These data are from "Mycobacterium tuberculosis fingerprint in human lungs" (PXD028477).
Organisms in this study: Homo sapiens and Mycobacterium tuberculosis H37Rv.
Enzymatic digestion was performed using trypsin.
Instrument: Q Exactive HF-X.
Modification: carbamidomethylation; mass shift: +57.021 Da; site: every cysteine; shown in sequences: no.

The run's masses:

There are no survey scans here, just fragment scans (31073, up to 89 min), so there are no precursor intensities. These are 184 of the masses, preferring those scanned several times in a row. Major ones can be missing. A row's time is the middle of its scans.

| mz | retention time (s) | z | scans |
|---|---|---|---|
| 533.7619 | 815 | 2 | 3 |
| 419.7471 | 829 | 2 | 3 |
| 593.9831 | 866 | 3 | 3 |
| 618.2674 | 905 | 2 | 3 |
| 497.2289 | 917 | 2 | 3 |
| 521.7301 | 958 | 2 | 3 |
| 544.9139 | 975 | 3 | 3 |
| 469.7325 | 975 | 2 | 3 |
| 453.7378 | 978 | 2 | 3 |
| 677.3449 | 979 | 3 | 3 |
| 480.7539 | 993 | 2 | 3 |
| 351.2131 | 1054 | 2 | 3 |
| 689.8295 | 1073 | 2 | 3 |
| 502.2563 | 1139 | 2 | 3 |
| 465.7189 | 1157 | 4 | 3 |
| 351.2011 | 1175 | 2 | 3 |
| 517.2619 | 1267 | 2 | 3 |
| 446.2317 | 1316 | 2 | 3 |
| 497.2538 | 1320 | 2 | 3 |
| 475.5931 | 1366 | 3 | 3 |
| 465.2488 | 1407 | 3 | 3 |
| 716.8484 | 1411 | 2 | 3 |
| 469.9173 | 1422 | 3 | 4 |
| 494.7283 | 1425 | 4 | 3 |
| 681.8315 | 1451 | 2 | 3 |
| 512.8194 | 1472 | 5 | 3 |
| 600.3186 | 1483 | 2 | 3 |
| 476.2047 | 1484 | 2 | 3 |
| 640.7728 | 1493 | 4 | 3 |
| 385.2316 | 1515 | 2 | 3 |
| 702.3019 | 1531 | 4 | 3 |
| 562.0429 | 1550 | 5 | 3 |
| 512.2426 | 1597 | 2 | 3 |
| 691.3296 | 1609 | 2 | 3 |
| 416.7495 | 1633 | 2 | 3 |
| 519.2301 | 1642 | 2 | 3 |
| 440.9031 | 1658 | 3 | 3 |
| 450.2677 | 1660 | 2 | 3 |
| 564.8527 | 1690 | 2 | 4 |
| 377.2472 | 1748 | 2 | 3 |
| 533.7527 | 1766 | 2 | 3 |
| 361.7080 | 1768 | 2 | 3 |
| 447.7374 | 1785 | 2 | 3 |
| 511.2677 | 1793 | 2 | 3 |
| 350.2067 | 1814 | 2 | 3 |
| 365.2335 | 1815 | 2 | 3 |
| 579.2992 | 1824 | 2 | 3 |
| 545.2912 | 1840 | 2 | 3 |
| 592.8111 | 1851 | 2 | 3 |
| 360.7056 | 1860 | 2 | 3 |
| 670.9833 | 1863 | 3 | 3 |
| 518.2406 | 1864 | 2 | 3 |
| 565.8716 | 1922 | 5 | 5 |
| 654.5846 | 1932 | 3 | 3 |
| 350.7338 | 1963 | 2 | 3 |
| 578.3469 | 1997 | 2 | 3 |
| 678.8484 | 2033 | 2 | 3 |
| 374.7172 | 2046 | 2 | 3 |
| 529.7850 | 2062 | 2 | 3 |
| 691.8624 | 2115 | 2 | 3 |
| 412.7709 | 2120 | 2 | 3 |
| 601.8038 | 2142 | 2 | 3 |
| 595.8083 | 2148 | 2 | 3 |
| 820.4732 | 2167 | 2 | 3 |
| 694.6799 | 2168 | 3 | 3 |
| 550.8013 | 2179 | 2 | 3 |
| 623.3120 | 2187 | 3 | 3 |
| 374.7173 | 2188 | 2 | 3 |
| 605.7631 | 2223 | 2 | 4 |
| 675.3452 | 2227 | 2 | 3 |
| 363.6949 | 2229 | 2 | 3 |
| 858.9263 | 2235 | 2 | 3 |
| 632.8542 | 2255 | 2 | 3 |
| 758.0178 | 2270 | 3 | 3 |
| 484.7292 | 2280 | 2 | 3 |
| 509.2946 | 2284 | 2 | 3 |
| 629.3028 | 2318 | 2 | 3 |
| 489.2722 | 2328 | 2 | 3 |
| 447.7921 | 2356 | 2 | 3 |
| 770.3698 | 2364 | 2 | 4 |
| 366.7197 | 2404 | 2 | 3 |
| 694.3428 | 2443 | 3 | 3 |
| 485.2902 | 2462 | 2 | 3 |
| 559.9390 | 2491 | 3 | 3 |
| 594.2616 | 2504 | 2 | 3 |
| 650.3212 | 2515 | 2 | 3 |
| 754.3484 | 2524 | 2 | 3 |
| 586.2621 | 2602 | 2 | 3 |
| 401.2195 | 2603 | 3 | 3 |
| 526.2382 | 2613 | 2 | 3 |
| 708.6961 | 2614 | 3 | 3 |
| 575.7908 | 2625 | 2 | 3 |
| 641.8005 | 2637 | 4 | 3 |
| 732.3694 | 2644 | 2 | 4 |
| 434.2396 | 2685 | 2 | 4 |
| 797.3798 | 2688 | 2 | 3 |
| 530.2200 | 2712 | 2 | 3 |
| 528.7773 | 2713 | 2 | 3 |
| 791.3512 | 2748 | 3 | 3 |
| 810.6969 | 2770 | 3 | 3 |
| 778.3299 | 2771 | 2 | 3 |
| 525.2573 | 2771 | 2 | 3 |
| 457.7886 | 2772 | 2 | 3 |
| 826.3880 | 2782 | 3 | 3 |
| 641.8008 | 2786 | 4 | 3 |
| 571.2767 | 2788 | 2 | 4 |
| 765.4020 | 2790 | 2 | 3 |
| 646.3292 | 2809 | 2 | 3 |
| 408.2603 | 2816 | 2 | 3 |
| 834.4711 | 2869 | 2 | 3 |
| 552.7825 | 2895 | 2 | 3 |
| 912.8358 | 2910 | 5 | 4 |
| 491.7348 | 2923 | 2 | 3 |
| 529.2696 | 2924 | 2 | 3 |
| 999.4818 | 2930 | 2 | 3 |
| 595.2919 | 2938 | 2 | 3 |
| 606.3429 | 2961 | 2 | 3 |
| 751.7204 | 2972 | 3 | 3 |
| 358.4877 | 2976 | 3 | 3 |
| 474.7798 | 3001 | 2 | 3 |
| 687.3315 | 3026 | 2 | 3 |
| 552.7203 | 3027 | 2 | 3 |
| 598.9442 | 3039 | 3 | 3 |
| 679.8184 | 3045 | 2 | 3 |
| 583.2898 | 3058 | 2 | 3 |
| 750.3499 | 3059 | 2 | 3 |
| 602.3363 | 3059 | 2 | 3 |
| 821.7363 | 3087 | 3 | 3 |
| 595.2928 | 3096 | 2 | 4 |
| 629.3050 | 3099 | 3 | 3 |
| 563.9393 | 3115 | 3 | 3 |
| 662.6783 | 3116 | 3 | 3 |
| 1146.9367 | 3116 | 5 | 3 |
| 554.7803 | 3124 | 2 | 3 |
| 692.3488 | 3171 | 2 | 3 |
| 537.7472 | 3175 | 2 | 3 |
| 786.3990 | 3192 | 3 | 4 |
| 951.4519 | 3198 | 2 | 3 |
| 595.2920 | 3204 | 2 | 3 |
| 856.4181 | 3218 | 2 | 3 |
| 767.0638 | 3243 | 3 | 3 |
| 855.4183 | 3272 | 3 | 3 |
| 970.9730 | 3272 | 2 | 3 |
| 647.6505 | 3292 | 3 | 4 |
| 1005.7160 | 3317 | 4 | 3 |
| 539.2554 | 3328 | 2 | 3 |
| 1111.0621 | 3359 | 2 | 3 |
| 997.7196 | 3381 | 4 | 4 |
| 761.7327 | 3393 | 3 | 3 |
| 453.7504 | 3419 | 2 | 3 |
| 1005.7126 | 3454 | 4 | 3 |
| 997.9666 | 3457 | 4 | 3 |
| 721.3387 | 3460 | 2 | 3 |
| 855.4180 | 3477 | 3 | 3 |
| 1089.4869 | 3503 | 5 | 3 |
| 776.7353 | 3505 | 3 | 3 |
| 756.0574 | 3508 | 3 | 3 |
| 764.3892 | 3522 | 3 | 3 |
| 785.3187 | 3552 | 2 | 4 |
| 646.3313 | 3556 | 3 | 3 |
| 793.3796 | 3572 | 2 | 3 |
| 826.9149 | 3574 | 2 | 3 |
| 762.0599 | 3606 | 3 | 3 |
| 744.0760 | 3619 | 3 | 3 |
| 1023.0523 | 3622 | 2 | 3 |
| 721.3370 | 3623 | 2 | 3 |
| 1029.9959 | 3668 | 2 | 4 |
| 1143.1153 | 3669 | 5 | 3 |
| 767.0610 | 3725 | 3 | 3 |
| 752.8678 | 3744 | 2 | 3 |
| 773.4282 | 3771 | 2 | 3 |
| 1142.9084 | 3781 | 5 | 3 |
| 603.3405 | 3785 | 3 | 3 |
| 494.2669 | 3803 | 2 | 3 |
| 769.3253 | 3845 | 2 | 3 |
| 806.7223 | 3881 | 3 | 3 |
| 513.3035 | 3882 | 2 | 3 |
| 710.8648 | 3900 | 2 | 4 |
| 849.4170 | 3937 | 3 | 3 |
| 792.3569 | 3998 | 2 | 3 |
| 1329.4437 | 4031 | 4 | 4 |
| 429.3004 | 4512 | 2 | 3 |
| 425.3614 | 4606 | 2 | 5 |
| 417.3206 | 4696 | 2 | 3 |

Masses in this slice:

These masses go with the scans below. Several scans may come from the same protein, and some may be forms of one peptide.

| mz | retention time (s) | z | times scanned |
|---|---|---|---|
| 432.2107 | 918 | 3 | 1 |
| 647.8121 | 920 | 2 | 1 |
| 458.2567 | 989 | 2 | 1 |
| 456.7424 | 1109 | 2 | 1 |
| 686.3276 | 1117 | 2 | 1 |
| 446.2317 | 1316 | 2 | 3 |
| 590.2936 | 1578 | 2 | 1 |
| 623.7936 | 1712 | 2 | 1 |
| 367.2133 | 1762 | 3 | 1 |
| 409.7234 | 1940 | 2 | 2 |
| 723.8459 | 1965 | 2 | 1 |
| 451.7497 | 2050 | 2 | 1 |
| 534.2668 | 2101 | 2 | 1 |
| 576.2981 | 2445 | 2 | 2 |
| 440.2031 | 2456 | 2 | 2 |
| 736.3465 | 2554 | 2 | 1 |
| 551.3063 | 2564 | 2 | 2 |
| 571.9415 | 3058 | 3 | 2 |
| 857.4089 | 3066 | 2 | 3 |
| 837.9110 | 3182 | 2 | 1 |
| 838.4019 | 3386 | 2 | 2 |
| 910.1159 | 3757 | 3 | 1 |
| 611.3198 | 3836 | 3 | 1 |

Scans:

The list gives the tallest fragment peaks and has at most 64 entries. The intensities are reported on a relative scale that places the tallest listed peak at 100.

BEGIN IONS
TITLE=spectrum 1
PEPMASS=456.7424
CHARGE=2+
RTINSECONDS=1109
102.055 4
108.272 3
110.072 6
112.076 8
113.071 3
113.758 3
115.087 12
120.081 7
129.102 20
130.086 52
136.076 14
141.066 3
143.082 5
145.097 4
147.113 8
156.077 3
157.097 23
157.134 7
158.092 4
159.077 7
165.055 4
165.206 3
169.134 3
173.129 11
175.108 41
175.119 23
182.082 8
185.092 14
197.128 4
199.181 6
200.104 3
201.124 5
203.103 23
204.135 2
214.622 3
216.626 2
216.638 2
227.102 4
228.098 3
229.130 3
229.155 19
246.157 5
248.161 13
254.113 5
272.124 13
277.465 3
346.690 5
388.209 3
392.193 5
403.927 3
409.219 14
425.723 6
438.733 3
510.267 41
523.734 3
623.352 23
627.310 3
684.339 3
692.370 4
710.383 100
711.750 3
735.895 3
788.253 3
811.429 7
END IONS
Fragment ions:
- y1, 175.119
- y2, 246.157
- y3, 409.219
- y4, 510.267
- y5, 623.352
- y6, 710.383
- y7, 811.429
- b2, 203.103
- y1-NH3, 158.092
- y2-NH3, 229.130
- y3-NH3, 392.193
- y6-H2O, 692.370
- y6-H2O^2+, 346.690
- b2-H2O, 185.092
- b3-H2O, 272.124
- a2, 175.108
- int. SL-CO, 173.129
- int. SL, 201.124
- imm. Y, 136.076
Best candidate: TTSLTYAR (99%)
Source protein: F420H(2)-dependent quinone reductase Rv1261c (Rv1261c, P9WP13, Mycobacterium tuberculosis)

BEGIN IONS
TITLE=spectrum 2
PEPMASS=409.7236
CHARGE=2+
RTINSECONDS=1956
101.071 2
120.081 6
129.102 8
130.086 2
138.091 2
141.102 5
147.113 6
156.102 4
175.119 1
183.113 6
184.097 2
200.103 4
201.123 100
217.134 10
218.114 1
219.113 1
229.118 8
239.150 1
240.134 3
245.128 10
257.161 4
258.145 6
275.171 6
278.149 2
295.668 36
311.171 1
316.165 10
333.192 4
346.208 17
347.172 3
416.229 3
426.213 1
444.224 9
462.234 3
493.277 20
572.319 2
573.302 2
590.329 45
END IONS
Fragment ions:
- y1, 147.113
- y2, 275.171
- y3, 346.208
- y4, 493.277
- y5, 590.329
- y5^2+, 295.668
- b2, 229.118
- y1-H2O, 129.102
- y1-NH3, 130.086
- y2-H2O, 257.161
- y2-NH3, 258.145
- y5-NH3, 573.302
- a2, 201.123
- int. AQ, 200.103
- int. PF-CO, 217.134
- int. FA, 219.113
- int. PF, 245.128
- int. PFA, 316.165
- int. FAQ, 347.172
- int. PFAQ, 444.224
- imm. Q, 101.071
- imm. F, 120.081
Best candidate: DLPFAQK (90%)
Source protein: Thiol peroxidase (tpx, P9WG35, Mycobacterium tuberculosis)

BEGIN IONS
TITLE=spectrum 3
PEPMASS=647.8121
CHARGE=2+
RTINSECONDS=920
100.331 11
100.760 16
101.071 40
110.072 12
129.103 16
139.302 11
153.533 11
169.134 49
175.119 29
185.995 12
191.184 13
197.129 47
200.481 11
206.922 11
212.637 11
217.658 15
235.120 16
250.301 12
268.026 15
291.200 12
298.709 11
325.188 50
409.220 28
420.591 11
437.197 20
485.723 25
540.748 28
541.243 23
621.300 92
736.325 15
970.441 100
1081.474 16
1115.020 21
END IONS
Fragment ions:
- y1, 175.119
- y3, 409.220
- y5, 621.300
- y6, 736.325
- y7^2+, 437.197
- y8, 970.441
- y8^2+, 485.723
- b2, 197.129
- b3, 325.188
- y9-NH3, 1081.474
- y9-H2O^2+, 540.748
- y9-NH3^2+, 541.243
- a2, 169.134
- int. PH, 235.120
- imm. Q, 101.071
- imm. H, 110.072
Best candidate: PVQPHDPDYAR (99%)
Source protein: F420H(2)-dependent quinone reductase Rv1261c (Rv1261c, P9WP13, Mycobacterium tuberculosis)

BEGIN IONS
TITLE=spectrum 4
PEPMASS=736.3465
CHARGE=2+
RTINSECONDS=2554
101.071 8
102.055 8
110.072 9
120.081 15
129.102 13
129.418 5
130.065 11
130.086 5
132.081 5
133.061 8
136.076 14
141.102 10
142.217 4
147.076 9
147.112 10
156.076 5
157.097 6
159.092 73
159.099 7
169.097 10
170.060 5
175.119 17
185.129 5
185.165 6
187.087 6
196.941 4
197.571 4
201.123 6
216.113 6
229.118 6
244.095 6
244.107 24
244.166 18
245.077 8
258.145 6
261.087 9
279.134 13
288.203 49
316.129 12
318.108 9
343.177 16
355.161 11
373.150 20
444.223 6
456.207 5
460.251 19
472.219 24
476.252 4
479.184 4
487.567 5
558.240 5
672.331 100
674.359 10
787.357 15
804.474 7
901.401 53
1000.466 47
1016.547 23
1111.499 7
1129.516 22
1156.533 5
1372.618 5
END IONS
Fragment ions:
- y1, 175.119
- y2, 288.203
- y4, 460.251
- y6, 672.331
- y7, 787.357
- y8, 901.401
- y9, 1000.466
- y10, 1129.516
- y12, 1372.618
- b2, 157.097
- b3, 343.177
- b4, 472.219
- y10-H2O, 1111.499
- a2, 129.102
- a4, 444.223
- int. EV-CO, 201.123
- int. GW-CO, 216.113
- int. EV, 229.118
- int. GW, 244.107
- int. WE, 316.129
- int. GWE, 373.150
- imm. E, 102.055
- imm. W, 159.092
Best candidate: VGWEVNDPDGDLR (99%)
Source protein: Catalase-peroxidase (katG, P9WIE5, Mycobacterium tuberculosis)

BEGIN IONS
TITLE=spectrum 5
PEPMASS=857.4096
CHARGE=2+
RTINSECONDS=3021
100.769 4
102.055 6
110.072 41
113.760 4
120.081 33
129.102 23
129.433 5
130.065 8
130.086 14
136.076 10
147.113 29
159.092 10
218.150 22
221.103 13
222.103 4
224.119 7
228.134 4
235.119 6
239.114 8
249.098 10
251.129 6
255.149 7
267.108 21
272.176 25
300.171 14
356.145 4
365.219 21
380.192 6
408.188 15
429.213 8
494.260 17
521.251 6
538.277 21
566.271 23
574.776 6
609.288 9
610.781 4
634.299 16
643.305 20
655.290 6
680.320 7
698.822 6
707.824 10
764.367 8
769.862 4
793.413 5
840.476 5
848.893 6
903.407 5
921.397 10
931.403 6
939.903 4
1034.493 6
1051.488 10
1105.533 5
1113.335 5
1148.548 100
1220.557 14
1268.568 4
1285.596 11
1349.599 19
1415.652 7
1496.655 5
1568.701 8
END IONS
Fragment ions:
- y1, 147.113
- y2, 218.150
- y3, 365.219
- y4, 494.260
- y5, 609.288
- y6, 680.320
- y7, 793.413
- y9, 1051.488
- y10, 1148.548
- y10^2+, 574.776
- y11, 1285.596
- y11^2+, 643.305
- y12^2+, 707.824
- y13^2+, 764.367
- b2, 300.171
- b3, 429.213
- b4, 566.271
- b7, 921.397
- b8, 1034.493
- b9, 1105.533
- b10, 1220.557
- b10^2+, 610.781
- b11, 1349.599
- b12, 1496.655
- y1-H2O, 129.102
- y1-NH3, 130.086
- y11-NH3, 1268.568
- y11-H2O^2+, 634.299
- y12-H2O^2+, 698.822
- b7-H2O, 903.407
- a2, 272.176
- a4, 538.277
- parent-NH3^2+, 848.893
- int. HP, 235.119
- int. EH-CO, 239.114
- int. EH-H2O, 249.098
- int. EH, 267.108
- int. PEE, 356.145
- int. LEH, 380.192
- int. PEELAD, 655.290
- imm. E, 102.055
- imm. H, 110.072
- imm. F, 120.081
- imm. W, 159.092
Best candidate: WLEHPEELADEFAK (99%)
Source protein: Catalase-peroxidase (katG, P9WIE5, Mycobacterium tuberculosis)

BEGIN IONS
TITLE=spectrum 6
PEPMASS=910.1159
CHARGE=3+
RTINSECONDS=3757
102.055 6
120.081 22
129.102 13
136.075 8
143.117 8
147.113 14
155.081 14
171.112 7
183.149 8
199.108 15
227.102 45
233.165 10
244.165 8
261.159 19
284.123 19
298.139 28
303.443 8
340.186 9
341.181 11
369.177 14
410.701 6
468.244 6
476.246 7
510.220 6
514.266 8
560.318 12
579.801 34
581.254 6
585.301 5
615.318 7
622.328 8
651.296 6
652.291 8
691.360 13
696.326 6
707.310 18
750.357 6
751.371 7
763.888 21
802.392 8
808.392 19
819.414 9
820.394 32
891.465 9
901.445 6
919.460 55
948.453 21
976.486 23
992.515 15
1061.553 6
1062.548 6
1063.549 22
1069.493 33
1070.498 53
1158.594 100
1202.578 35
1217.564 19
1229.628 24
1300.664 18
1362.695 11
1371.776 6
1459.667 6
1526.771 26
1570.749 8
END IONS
Fragment ions:
- y1, 147.113
- y5, 560.318
- y6, 691.360
- y7, 819.414
- y8, 948.453
- y9, 1061.553
- y10, 1158.594
- y10^2+, 579.801
- y11, 1229.628
- y11^2+, 615.318
- y12, 1300.664
- y14, 1526.771
- y14^2+, 763.888
- b8, 707.310
- b9, 820.394
- b9^2+, 410.701
- b10, 919.460
- b11, 976.486
- b13, 1202.578
- b16^2+, 750.357
- b17, 1570.749
- y1-H2O, 129.102
- b9-H2O, 802.392
- b10-H2O, 901.445
- a10, 891.465
- int. GL-CO, 143.117
- int. GP, 155.081
- int. GL, 171.112
- int. PE-CO, 199.108
- int. PE, 227.102
- int. PAD, 284.123
- int. PEA, 298.139
- int. PLE, 340.186
- int. PEAA, 369.177
- int. PLEQ, 468.244
- imm. E, 102.055
- y9 isotope, 1062.548
Best candidate: THGAGPADLVGPEPEAAPLEQMGLGWK (99%)
Source protein: Catalase-peroxidase (katG, P9WIE5, Mycobacterium tuberculosis)

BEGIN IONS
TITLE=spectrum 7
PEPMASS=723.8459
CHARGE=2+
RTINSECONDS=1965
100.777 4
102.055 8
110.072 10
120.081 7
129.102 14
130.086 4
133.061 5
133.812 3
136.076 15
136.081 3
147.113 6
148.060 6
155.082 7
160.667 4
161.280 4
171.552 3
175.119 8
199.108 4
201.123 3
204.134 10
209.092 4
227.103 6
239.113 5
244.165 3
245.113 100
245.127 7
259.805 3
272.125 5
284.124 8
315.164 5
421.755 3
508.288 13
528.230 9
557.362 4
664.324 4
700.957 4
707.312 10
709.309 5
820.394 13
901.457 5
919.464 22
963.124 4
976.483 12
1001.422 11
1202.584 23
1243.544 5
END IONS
Against scan 6, this peptide measures about 1281.65 Da lighter. Recurring here: that scan's b8, b9, b10, b11 and b13.
Fragment ions:
- y1, 148.060
- y2, 245.113
- y5, 528.230
- b2, 239.113
- b8, 707.312
- b9, 820.394
- b10, 919.464
- b11, 976.483
- b13, 1202.584
- y2-H2O, 227.103
- y14-H2O^2+, 664.324
- b10-H2O, 901.457
- int. GP, 155.082
- int. PAD, 284.124
- imm. E, 102.055
- imm. H, 110.072
Best candidate: THGAGPADLVGPEPE (99%)
Source protein: Catalase-peroxidase (katG, P9WIE5, Mycobacterium tuberculosis)

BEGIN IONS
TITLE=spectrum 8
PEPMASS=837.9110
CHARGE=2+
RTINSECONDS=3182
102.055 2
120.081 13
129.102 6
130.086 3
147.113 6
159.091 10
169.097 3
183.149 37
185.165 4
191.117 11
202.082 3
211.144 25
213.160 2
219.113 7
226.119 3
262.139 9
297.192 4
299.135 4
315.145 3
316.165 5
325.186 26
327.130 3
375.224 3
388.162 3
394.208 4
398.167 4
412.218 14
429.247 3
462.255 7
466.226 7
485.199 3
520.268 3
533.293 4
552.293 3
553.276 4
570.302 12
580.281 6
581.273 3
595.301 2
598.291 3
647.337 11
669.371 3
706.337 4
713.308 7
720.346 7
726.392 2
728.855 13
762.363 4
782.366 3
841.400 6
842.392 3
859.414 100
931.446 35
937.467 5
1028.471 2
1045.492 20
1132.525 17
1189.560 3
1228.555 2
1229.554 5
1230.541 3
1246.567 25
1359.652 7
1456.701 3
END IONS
Fragment ions:
- y1, 147.113
- y2, 262.139
- y3, 375.224
- y4, 462.255
- y5, 533.293
- y6, 647.337
- y7, 762.363
- y8, 859.414
- y9, 1045.492
- y10, 1132.525
- y11, 1246.567
- y12, 1359.652
- y13, 1456.701
- y13^2+, 728.855
- b2, 219.113
- b3, 316.165
- b4, 429.247
- y1-H2O, 129.102
- y1-NH3, 130.086
- y8-H2O, 841.400
- y8-NH3, 842.392
- y11-H2O, 1228.555
- y13-NH3^2+, 720.346
- a2, 191.117
- int. AP, 169.097
- int. PL-CO, 183.149
- int. NS, 202.082
- int. PL, 211.144
- int. PLN, 325.186
- int. PDN, 327.130
- int. NSW, 388.162
- int. PDNA, 398.167
- int. PLNS, 412.218
- int. PDNAS, 485.199
- imm. F, 120.081
- imm. W, 159.091
Best candidate: FAPLNSWPDNASLDK (99%)
Source protein: Catalase-peroxidase (katG, P9WIE5, Mycobacterium tuberculosis)
Another precursor seems to contribute: VLWQAAGPDTISGATIPQGEQSTGK (3+, m/z 838.09): b2 213.160, y5 520.268, b6 669.371, y7 706.337, b7 726.392, y9 931.446

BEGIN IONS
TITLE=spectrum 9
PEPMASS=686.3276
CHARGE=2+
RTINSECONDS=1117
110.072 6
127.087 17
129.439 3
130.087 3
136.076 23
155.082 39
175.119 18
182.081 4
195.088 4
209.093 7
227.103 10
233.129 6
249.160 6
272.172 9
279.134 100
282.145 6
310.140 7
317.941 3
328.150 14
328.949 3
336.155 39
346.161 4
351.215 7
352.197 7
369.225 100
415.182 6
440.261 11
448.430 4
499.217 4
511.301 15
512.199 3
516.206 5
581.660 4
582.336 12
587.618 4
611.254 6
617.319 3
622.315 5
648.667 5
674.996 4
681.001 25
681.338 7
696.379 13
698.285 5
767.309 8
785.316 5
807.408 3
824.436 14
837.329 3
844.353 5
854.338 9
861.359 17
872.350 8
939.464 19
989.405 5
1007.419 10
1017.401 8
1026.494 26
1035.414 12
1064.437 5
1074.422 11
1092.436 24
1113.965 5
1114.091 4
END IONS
Fragment ions:
- y1, 175.119
- y2, 272.172
- y3, 369.225
- y4, 440.261
- y5, 511.301
- y6, 582.336
- y7, 696.379
- y8, 824.436
- y9, 939.464
- y10, 1026.494
- b3, 346.161
- b8, 861.359
- y3-H2O, 351.215
- y3-NH3, 352.197
- y8-NH3, 807.408
- b2-H2O, 227.103
- b3-H2O, 328.150
- b4-H2O, 415.182
Best candidate: [Acetyl]-TTTSDQNAAAPPR (99%)
Source protein: Conserved protein (Rv0925c, I6Y946, Mycobacterium tuberculosis)

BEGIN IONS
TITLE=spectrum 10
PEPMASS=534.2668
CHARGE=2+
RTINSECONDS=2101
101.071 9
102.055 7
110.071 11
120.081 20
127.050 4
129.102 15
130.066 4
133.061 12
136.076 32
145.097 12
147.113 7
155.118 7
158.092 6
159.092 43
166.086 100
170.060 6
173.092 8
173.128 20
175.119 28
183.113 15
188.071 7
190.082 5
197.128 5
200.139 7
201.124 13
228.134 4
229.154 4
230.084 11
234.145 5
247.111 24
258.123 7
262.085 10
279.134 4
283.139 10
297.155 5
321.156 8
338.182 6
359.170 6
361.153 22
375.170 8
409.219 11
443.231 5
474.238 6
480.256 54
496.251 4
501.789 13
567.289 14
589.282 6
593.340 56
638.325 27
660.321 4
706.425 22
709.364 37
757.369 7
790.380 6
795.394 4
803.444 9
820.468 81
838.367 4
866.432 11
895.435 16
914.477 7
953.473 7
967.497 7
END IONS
Fragment ions:
- y1, 175.119
- y3, 409.219
- y4, 496.251
- y5, 567.289
- y6, 638.325
- y7, 709.364
- y8, 895.435
- b2, 173.092
- b3, 359.170
- y1-NH3, 158.092
- a2, 145.097
- imm. F, 120.081
- imm. W, 159.092
Best candidate: TAWAAASSFR (99%)
Source protein: Catalase-peroxidase (katG, P9WIE5, Mycobacterium tuberculosis)

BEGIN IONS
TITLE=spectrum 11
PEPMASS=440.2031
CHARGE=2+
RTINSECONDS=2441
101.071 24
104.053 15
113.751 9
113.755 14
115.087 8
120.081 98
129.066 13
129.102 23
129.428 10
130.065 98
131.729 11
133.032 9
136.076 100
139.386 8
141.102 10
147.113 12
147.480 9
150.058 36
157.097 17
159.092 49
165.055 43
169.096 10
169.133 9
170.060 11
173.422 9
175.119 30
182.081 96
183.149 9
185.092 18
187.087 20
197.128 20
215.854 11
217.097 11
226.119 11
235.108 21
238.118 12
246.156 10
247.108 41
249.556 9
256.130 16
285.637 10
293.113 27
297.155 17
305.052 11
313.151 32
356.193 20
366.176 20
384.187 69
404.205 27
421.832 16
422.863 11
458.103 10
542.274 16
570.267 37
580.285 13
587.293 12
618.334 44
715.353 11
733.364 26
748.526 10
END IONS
Fragment ions:
- y1, 182.081
- b2, 185.092
- b3, 256.130
- b4, 313.151
- b5, 384.187
- b6, 570.267
- y2-NH3, 293.113
- b3-H2O, 238.118
- b5-H2O, 366.176
- a2, 157.097
- a5, 356.193
- a6, 542.274
- int. PAG, 226.119
- int. PAGA, 297.155
- imm. Q, 101.071
- imm. Y, 136.076
- imm. W, 159.092
Best candidate: SPAGAWQY (99%)
Source protein: Catalase-peroxidase (katG, P9WIE5, Mycobacterium tuberculosis)

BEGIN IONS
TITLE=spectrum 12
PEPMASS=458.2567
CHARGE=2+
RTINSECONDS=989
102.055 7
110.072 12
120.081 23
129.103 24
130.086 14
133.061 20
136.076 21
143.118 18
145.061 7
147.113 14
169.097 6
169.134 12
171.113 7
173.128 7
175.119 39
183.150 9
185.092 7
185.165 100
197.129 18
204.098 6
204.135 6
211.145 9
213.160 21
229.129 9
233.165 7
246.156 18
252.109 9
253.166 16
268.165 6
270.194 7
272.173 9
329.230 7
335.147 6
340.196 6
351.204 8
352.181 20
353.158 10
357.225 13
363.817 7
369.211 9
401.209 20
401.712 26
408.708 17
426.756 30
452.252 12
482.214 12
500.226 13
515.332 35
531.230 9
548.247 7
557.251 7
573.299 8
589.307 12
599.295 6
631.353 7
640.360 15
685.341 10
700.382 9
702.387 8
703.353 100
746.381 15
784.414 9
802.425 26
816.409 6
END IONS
Fragment ions:
- y1, 147.113
- y2, 204.135
- y3, 351.204
- y4, 452.252
- y5, 589.307
- y7, 703.353
- y7^2+, 352.181
- y8, 802.425
- y8^2+, 401.712
- b2, 213.160
- y1-H2O, 129.103
- y1-NH3, 130.086
- y7-H2O, 685.341
- y8-H2O, 784.414
- a2, 185.165
- int. GGH, 252.109
- int. GGHT, 353.158
- imm. H, 110.072
- imm. F, 120.081
Best candidate: IVGGHTFGK (99%)
Source protein: Catalase-peroxidase (katG, P9WIE5, Mycobacterium tuberculosis)

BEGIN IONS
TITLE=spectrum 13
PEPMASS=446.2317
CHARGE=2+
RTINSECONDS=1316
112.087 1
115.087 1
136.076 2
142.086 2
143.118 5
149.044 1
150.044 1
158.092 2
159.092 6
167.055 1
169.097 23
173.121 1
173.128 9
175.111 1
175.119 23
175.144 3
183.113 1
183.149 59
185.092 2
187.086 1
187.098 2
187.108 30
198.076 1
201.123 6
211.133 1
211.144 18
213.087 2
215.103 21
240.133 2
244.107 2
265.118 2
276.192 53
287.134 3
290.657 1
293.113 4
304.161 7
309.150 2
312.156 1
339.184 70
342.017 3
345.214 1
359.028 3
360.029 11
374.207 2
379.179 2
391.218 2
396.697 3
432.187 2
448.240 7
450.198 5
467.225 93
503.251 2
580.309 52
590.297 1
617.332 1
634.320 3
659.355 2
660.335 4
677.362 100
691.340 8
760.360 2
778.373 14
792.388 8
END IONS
Fragment ions:
- y1, 175.119
- y2, 304.161
- y3, 467.225
- y4, 580.309
- y4^2+, 290.657
- y5, 677.362
- y5^2+, 339.184
- y6, 792.388
- y6^2+, 396.697
- b2, 215.103
- b3, 312.156
- y1-NH3, 158.092
- y2-NH3, 287.134
- y3-NH3, 450.198
- y5-H2O, 659.355
- y5-NH3, 660.335
- a2, 187.108
- int. PI-CO, 183.149
- int. DP-CO, 185.092
- int. PI, 211.144
- int. DP, 213.087
- int. YE-CO, 265.118
- int. YE, 293.113
- int. PIY, 374.207
- int. PIYE, 503.251
- imm. R-NH3, 112.087
- imm. Y, 136.076
Best candidate: VDPIYER (99%)
Source protein: Catalase-peroxidase (katG, P9WIE5, Mycobacterium tuberculosis)

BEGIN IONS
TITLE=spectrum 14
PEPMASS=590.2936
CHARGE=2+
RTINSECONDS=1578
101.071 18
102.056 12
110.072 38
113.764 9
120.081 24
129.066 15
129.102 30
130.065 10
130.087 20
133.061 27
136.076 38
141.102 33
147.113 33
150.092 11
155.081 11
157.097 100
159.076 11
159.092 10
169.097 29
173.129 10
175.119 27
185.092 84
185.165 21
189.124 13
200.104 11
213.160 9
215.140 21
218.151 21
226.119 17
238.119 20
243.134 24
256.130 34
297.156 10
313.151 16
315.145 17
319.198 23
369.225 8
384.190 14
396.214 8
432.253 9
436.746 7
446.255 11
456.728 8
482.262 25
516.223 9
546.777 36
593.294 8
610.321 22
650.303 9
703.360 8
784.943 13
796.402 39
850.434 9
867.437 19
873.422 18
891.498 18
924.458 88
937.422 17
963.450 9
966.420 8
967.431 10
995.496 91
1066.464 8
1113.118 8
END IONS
Against scan 11, this peptide measures about 300.18 Da heavier. The peaks in common include that scan's b2, b3, b4 and b5. Shifted by that mass: that scan's y1 to 482.262 (y4 here).
Fragment ions:
- y1, 147.113
- y2, 218.151
- y3, 319.198
- y4, 482.262
- y5, 610.321
- y6, 796.402
- y7, 867.437
- y8, 924.458
- y9, 995.496
- y10^2+, 546.777
- b2, 185.092
- b3, 256.130
- b4, 313.151
- b5, 384.190
- y1-H2O, 129.102
- y1-NH3, 130.087
- y5-NH3, 593.294
- b3-H2O, 238.119
- a2, 157.097
- int. AG, 129.066
- int. PA-CO, 141.102
- int. PA, 169.097
- int. AGA, 200.104
- int. PAG, 226.119
- int. PAGA, 297.156
- int. WQ, 315.145
- imm. Q, 101.071
- imm. Y, 136.076
- imm. W, 159.092
Best candidate: SPAGAWQYTAK (99%)
Source protein: Catalase-peroxidase (katG, P9WIE5, Mycobacterium tuberculosis)

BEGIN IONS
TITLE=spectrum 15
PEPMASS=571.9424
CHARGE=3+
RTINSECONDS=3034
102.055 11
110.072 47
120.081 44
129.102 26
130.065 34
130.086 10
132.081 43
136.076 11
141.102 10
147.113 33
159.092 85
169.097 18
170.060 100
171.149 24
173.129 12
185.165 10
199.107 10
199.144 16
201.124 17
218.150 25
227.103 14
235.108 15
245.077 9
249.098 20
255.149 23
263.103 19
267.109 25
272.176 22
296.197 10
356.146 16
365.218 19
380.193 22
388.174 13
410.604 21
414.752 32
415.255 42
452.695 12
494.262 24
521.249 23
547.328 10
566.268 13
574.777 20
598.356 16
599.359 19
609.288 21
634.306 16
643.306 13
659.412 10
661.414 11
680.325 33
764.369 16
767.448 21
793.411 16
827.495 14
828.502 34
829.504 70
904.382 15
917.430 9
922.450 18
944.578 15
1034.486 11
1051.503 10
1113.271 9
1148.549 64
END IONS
The same neutral mass as scan 5, at another charge and at about the same time. Shared peaks include that scan's y5, y6, y7, y9, y10, y10^2+, y11^2+ and y13^2+.
Fragment ions:
- y1, 147.113
- y2, 218.150
- y3, 365.218
- y4, 494.262
- y5, 609.288
- y6, 680.325
- y7, 793.411
- y8, 922.450
- y9, 1051.503
- y10, 1148.549
- y10^2+, 574.777
- y11^2+, 643.306
- y13^2+, 764.369
- b4, 566.268
- b8, 1034.486
- y1-H2O, 129.102
- y1-NH3, 130.086
- y2-NH3, 201.124
- y11-H2O^2+, 634.306
- a2, 272.176
- int. PEE, 356.146
- int. LEH, 380.193
- imm. E, 102.055
- imm. H, 110.072
- imm. F, 120.081
- imm. W, 159.092
Best candidate: WLEHPEELADEFAK (99%)
Source protein: Catalase-peroxidase (katG, P9WIE5, Mycobacterium tuberculosis)

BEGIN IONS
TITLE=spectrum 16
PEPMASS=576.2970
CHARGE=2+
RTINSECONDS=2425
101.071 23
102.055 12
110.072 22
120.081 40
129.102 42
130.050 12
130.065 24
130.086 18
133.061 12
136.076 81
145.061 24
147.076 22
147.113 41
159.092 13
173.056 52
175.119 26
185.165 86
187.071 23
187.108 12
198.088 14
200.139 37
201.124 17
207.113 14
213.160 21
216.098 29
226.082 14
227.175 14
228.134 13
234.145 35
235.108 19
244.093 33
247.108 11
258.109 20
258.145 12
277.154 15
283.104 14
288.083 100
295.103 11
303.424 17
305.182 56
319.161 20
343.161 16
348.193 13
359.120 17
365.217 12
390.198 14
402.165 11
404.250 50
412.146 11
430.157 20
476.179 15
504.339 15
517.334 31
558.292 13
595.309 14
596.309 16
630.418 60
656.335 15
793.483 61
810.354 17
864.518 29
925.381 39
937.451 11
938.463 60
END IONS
Fragment ions:
- y1, 147.113
- y2, 234.145
- y3, 305.182
- y4, 404.250
- y5, 517.334
- y6, 630.418
- y7, 793.483
- y8, 864.518
- b2, 173.056
- b3, 288.083
- b4, 359.120
- y1-H2O, 129.102
- y1-NH3, 130.086
- a2, 145.061
- int. GDA, 244.093
- int. VAS, 258.145
- int. AYL, 348.193
- imm. Y, 136.076
Best candidate: DGDAYLIVASK (90%)
Source protein: F420H(2)-dependent quinone reductase Rv1261c (Rv1261c, P9WP13, Mycobacterium tuberculosis)

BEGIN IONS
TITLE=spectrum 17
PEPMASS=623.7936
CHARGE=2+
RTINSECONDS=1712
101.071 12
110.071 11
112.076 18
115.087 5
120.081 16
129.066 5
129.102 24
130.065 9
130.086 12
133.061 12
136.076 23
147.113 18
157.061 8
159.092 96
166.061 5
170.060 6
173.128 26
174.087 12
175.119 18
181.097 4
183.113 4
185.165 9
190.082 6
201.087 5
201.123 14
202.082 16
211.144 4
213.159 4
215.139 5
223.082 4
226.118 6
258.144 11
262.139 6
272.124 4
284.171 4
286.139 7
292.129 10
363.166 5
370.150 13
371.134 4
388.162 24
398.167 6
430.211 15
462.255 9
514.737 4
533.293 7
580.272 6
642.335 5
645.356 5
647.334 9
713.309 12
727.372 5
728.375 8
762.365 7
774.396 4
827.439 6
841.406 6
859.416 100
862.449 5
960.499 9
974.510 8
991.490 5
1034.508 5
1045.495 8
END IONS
Compared with scan 8, the neutral mass is about 428.23 Da lighter. Shared peaks include that scan's y1, y2, y4, y5, y6, y7, y8 and y9.
Fragment ions:
- y1, 147.113
- y2, 262.139
- y4, 462.255
- y5, 533.293
- y6, 647.334
- y7, 762.365
- y8, 859.416
- y8^2+, 430.211
- y9, 1045.495
- b2, 202.082
- b3, 388.162
- y1-H2O, 129.102
- y1-NH3, 130.086
- y5-H2O^2+, 258.144
- y8-H2O, 841.406
- y9-NH3^2+, 514.737
- b3-H2O, 370.150
- b3-NH3, 371.134
- a2, 174.087
- int. SL-CO, 173.128
- int. SL-H2O, 183.113
- int. SL, 201.123
- int. PDNA, 398.167
- imm. W, 159.092
Best candidate: NSWPDNASLDK (90%)
Source protein: Catalase-peroxidase (katG, P9WIE5, Mycobacterium tuberculosis)

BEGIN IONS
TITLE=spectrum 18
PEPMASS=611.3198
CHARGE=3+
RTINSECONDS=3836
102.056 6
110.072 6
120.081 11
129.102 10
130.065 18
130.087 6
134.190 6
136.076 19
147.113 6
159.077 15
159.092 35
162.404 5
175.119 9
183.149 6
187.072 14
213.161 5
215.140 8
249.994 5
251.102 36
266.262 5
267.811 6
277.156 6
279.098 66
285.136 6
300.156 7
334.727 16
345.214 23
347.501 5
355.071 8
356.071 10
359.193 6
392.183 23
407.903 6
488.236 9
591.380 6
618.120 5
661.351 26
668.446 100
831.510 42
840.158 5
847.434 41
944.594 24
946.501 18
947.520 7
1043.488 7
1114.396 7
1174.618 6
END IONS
Fragment ions:
- y1, 147.113
- y3, 345.214
- y6, 661.351
- y7, 847.434
- y8, 946.501
- y10, 1174.618
- b2, 187.072
- b3, 300.156
- b5, 488.236
- y1-H2O, 129.102
- y1-NH3, 130.087
- a2, 159.077
- int. ITSG, 359.193
- imm. E, 102.056
- imm. W, 159.092
Best candidate: DAITSGIEVVWTNTPTK (99%)
Source protein: Catalase-peroxidase (katG, P9WIE5, Mycobacterium tuberculosis)
Another precursor seems to contribute: DYLYPIVALR (2+, m/z 611.85): y1 175.119, b2 279.098, b3 392.183, y6 668.446, y7 831.510, y8 944.594

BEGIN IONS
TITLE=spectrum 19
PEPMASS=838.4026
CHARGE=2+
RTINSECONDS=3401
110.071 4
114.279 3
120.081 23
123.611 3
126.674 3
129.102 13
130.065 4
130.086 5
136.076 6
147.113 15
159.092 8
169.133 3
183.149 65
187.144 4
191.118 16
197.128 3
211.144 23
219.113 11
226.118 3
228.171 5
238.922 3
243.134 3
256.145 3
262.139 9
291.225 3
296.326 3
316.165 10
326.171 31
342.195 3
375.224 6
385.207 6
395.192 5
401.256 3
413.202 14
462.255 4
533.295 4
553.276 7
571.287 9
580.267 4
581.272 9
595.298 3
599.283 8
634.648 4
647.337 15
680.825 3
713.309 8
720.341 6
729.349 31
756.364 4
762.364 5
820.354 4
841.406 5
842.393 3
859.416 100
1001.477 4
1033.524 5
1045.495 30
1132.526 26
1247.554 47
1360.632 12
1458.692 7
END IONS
Compared with scan 8, this peptide measures about 0.98 Da heavier. The peaks in common include scan 8's y3, y4, y5, y6, y7, y8, y9 and y10. Moved by the same mass, divided by the ion's charge: that scan's y11 to 1247.554, y12 to 1360.632, y13^2+ to 729.349.
Fragment ions:
- y1, 147.113
- y2, 262.139
- y3, 375.224
- y4, 462.255
- y5, 533.295
- y6, 647.337
- y7, 762.364
- y8, 859.416
- y9, 1045.495
- y10, 1132.526
- y11, 1247.554
- y12, 1360.632
- y12^2+, 680.825
- y13^2+, 729.349
- b2, 219.113
- b3, 316.165
- y1-H2O, 129.102
- y1-NH3, 130.086
- y8-H2O, 841.406
- y8-NH3, 842.393
- y13-H2O^2+, 720.341
- a2, 191.118
- int. PL-CO, 183.149
- int. PL, 211.144
- int. PLN[Deamidated], 326.171
- int. PLN[Deamidated]S, 413.202
- int. PLN[Deamidated]SW, 599.283
- imm. F, 120.081
- imm. W, 159.092
Best candidate: FAPLN[Deamidated]SWPDNASLDK (99%)
Source protein: Catalase-peroxidase (katG, P9WIE5, Mycobacterium tuberculosis)

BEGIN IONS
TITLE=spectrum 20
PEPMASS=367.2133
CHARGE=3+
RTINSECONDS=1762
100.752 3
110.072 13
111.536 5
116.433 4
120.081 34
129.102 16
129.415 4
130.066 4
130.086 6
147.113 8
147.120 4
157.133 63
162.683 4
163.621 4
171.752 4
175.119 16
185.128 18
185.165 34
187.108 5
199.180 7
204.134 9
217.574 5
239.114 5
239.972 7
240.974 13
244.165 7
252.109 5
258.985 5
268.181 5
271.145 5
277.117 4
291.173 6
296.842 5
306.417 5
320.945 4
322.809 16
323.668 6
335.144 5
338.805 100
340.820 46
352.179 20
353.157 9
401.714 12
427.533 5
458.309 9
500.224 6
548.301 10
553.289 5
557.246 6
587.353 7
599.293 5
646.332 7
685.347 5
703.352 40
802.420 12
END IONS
Against scan 12, the neutral mass is about 184.12 Da heavier. Shared peaks include scan 12's y1, y2, y7, y7^2+, y8 and y8^2+.
Fragment ions:
- y1, 147.113
- y2, 204.134
- y6, 646.332
- y6^2+, 323.668
- y7, 703.352
- y7^2+, 352.179
- y8, 802.420
- y8^2+, 401.714
- b2, 185.128
- y1-H2O, 129.102
- y1-NH3, 130.086
- y2-NH3, 187.108
- y7-H2O, 685.347
- a2, 157.133
- int. GGH, 252.109
- int. GGHT, 353.157
- imm. H, 110.072
- imm. F, 120.081
Best candidate: ALIVGGHTFGK (99%)
Source protein: Catalase-peroxidase (katG, P9WIE5, Mycobacterium tuberculosis)

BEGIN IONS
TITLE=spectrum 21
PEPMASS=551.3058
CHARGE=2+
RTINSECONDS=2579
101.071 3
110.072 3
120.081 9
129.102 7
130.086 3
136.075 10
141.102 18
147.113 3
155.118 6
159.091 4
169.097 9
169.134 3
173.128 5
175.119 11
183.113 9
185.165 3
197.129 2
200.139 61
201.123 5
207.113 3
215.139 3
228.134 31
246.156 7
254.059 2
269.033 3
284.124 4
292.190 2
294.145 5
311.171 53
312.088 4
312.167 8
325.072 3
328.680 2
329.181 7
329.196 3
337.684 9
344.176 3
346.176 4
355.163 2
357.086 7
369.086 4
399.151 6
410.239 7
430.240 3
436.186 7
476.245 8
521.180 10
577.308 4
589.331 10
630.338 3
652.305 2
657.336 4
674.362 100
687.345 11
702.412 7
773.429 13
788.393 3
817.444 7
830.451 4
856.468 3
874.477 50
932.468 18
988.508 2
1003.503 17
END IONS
Fragment ions:
- y1, 175.119
- y3, 329.196
- y4, 430.240
- y5, 577.308
- y6, 674.362
- y6^2+, 337.684
- y8, 874.477
- b2, 228.134
- b3, 329.181
- y3-NH3, 312.167
- y6-NH3, 657.336
- y6-H2O^2+, 328.680
- y8-H2O, 856.468
- b3-H2O, 311.171
- b4-H2O, 410.239
- a2, 200.139
- int. VP-CO, 169.134
- int. TV-CO, 173.128
- int. TV-H2O, 183.113
- int. VP, 197.129
- int. TV, 201.123
- int. IT, 215.139
- int. PFT, 346.176
- imm. F, 120.081
Best candidate: NITVPFTPGR (99%)
Source protein: Catalase-peroxidase (katG, P9WIE5, Mycobacterium tuberculosis)

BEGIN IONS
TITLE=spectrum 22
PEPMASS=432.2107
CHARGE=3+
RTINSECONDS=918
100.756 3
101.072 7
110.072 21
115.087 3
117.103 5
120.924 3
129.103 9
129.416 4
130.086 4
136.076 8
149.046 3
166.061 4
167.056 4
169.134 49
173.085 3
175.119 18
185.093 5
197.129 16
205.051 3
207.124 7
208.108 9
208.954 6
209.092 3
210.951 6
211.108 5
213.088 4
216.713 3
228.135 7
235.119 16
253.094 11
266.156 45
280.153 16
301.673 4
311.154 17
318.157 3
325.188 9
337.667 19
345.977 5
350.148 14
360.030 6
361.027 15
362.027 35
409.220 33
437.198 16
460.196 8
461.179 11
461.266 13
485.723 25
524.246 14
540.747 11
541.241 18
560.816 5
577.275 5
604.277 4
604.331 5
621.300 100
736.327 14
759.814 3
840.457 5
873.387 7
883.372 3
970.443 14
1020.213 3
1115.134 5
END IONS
Same neutral mass as scan 3, in a different charge state and at about the same time. Shared peaks include that scan's b3, y1, y3, y5, y6, y7^2+, y8 and y8^2+.
Fragment ions:
- y1, 175.119
- y3, 409.220
- y4, 524.246
- y5, 621.300
- y5^2+, 311.154
- y6, 736.327
- y7, 873.387
- y7^2+, 437.198
- y8, 970.443
- y8^2+, 485.723
- b2, 197.129
- b3, 325.188
- b5^2+, 280.153
- b6^2+, 337.667
- y5-NH3, 604.277
- y9-H2O^2+, 540.747
- y9-NH3^2+, 541.241
- a2, 169.134
- int. DP-CO, 185.093
- int. PH-CO, 207.124
- int. DP, 213.088
- int. VQ, 228.135
- int. PH, 235.119
- int. HD, 253.094
- int. PHD, 350.148
- imm. Q, 101.072
- imm. H, 110.072
- imm. Y, 136.076
Best candidate: PVQPHDPDYAR (99%)
Source protein: F420H(2)-dependent quinone reductase Rv1261c (Rv1261c, P9WP13, Mycobacterium tuberculosis)

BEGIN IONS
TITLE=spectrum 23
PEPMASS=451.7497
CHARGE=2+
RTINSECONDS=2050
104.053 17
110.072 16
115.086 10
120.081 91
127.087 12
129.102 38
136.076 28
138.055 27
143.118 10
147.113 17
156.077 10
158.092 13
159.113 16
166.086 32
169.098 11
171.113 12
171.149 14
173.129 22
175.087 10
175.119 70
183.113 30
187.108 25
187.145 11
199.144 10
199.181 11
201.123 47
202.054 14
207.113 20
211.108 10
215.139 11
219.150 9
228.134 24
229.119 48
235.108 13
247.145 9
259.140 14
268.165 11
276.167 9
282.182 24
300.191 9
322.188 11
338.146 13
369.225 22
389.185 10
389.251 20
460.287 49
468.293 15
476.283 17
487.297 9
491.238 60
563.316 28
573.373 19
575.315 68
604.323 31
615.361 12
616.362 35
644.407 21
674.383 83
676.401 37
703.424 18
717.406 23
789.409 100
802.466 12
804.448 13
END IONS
Fragment ions:
- y1, 175.119
- y2, 276.167
- y3, 389.251
- y4, 460.287
- y5, 575.315
- y6, 674.383
- y7, 789.409
- b2, 229.119
- y1-NH3, 158.092
- y2-NH3, 259.140
- b2-H2O, 211.108
- a2, 201.123
- a3, 300.191
Best candidate: IDVDALTR (99%)
Source protein: Catalase-peroxidase (katG, P9WIE5, Mycobacterium tuberculosis)

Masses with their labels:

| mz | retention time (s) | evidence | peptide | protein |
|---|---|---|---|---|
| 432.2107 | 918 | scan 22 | PVQPHDPDYAR | Rv1261c |
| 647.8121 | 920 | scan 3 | PVQPHDPDYAR | Rv1261c |
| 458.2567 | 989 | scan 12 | IVGGHTFGK | katG |
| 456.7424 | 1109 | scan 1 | TTSLTYAR | Rv1261c |
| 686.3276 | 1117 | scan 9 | [Acetyl]-TTTSDQNAAAPPR | Conserved protein (I6Y946) |
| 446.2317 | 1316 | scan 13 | VDPIYER | katG |
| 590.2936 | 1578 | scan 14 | SPAGAWQYTAK | katG |
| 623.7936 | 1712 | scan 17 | NSWPDNASLDK | katG |
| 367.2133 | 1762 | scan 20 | ALIVGGHTFGK | katG |
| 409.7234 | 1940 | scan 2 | DLPFAQK | tpx |
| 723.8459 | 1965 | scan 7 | THGAGPADLVGPEPE | katG |
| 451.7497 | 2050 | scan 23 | IDVDALTR | katG |
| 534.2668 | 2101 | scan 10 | TAWAAASSFR | katG |
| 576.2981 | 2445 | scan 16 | DGDAYLIVASK | Rv1261c |
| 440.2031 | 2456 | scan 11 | SPAGAWQY | katG |
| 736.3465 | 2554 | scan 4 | VGWEVNDPDGDLR | katG |
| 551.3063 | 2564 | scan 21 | NITVPFTPGR | katG |
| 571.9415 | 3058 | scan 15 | WLEHPEELADEFAK | katG |
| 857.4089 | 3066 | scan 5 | WLEHPEELADEFAK | katG |
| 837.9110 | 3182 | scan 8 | FAPLNSWPDNASLDK | katG |
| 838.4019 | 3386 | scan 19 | FAPLN[Deamidated]SWPDNASLDK | katG |
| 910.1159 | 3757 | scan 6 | THGAGPADLVGPEPEAAPLEQMGLGWK | katG |
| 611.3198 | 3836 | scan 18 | DAITSGIEVVWTNTPTK | katG |

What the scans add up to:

- Scans 1, 3, 16 and 22: 3 peptides of F420H(2)-dependent quinone reductase Rv1261c (Rv1261c, P9WP13, Mycobacterium tuberculosis). These scans cover residues 55-73 and 107-117 of its 149 residues.
- Scans 4, 5, 6, 7, 8, 10, 11, 12, 13, 14, 15, 17, 18, 19, 20, 21 and 23: 15 peptides of Catalase-peroxidase (katG, P9WIE5, Mycobacterium tuberculosis). These scans cover residues 71-78, 129-143, 264-301, 311-327, 346-356, 386-392, 397-410, 475-484, 503-515 and 562-571 of its 740 residues.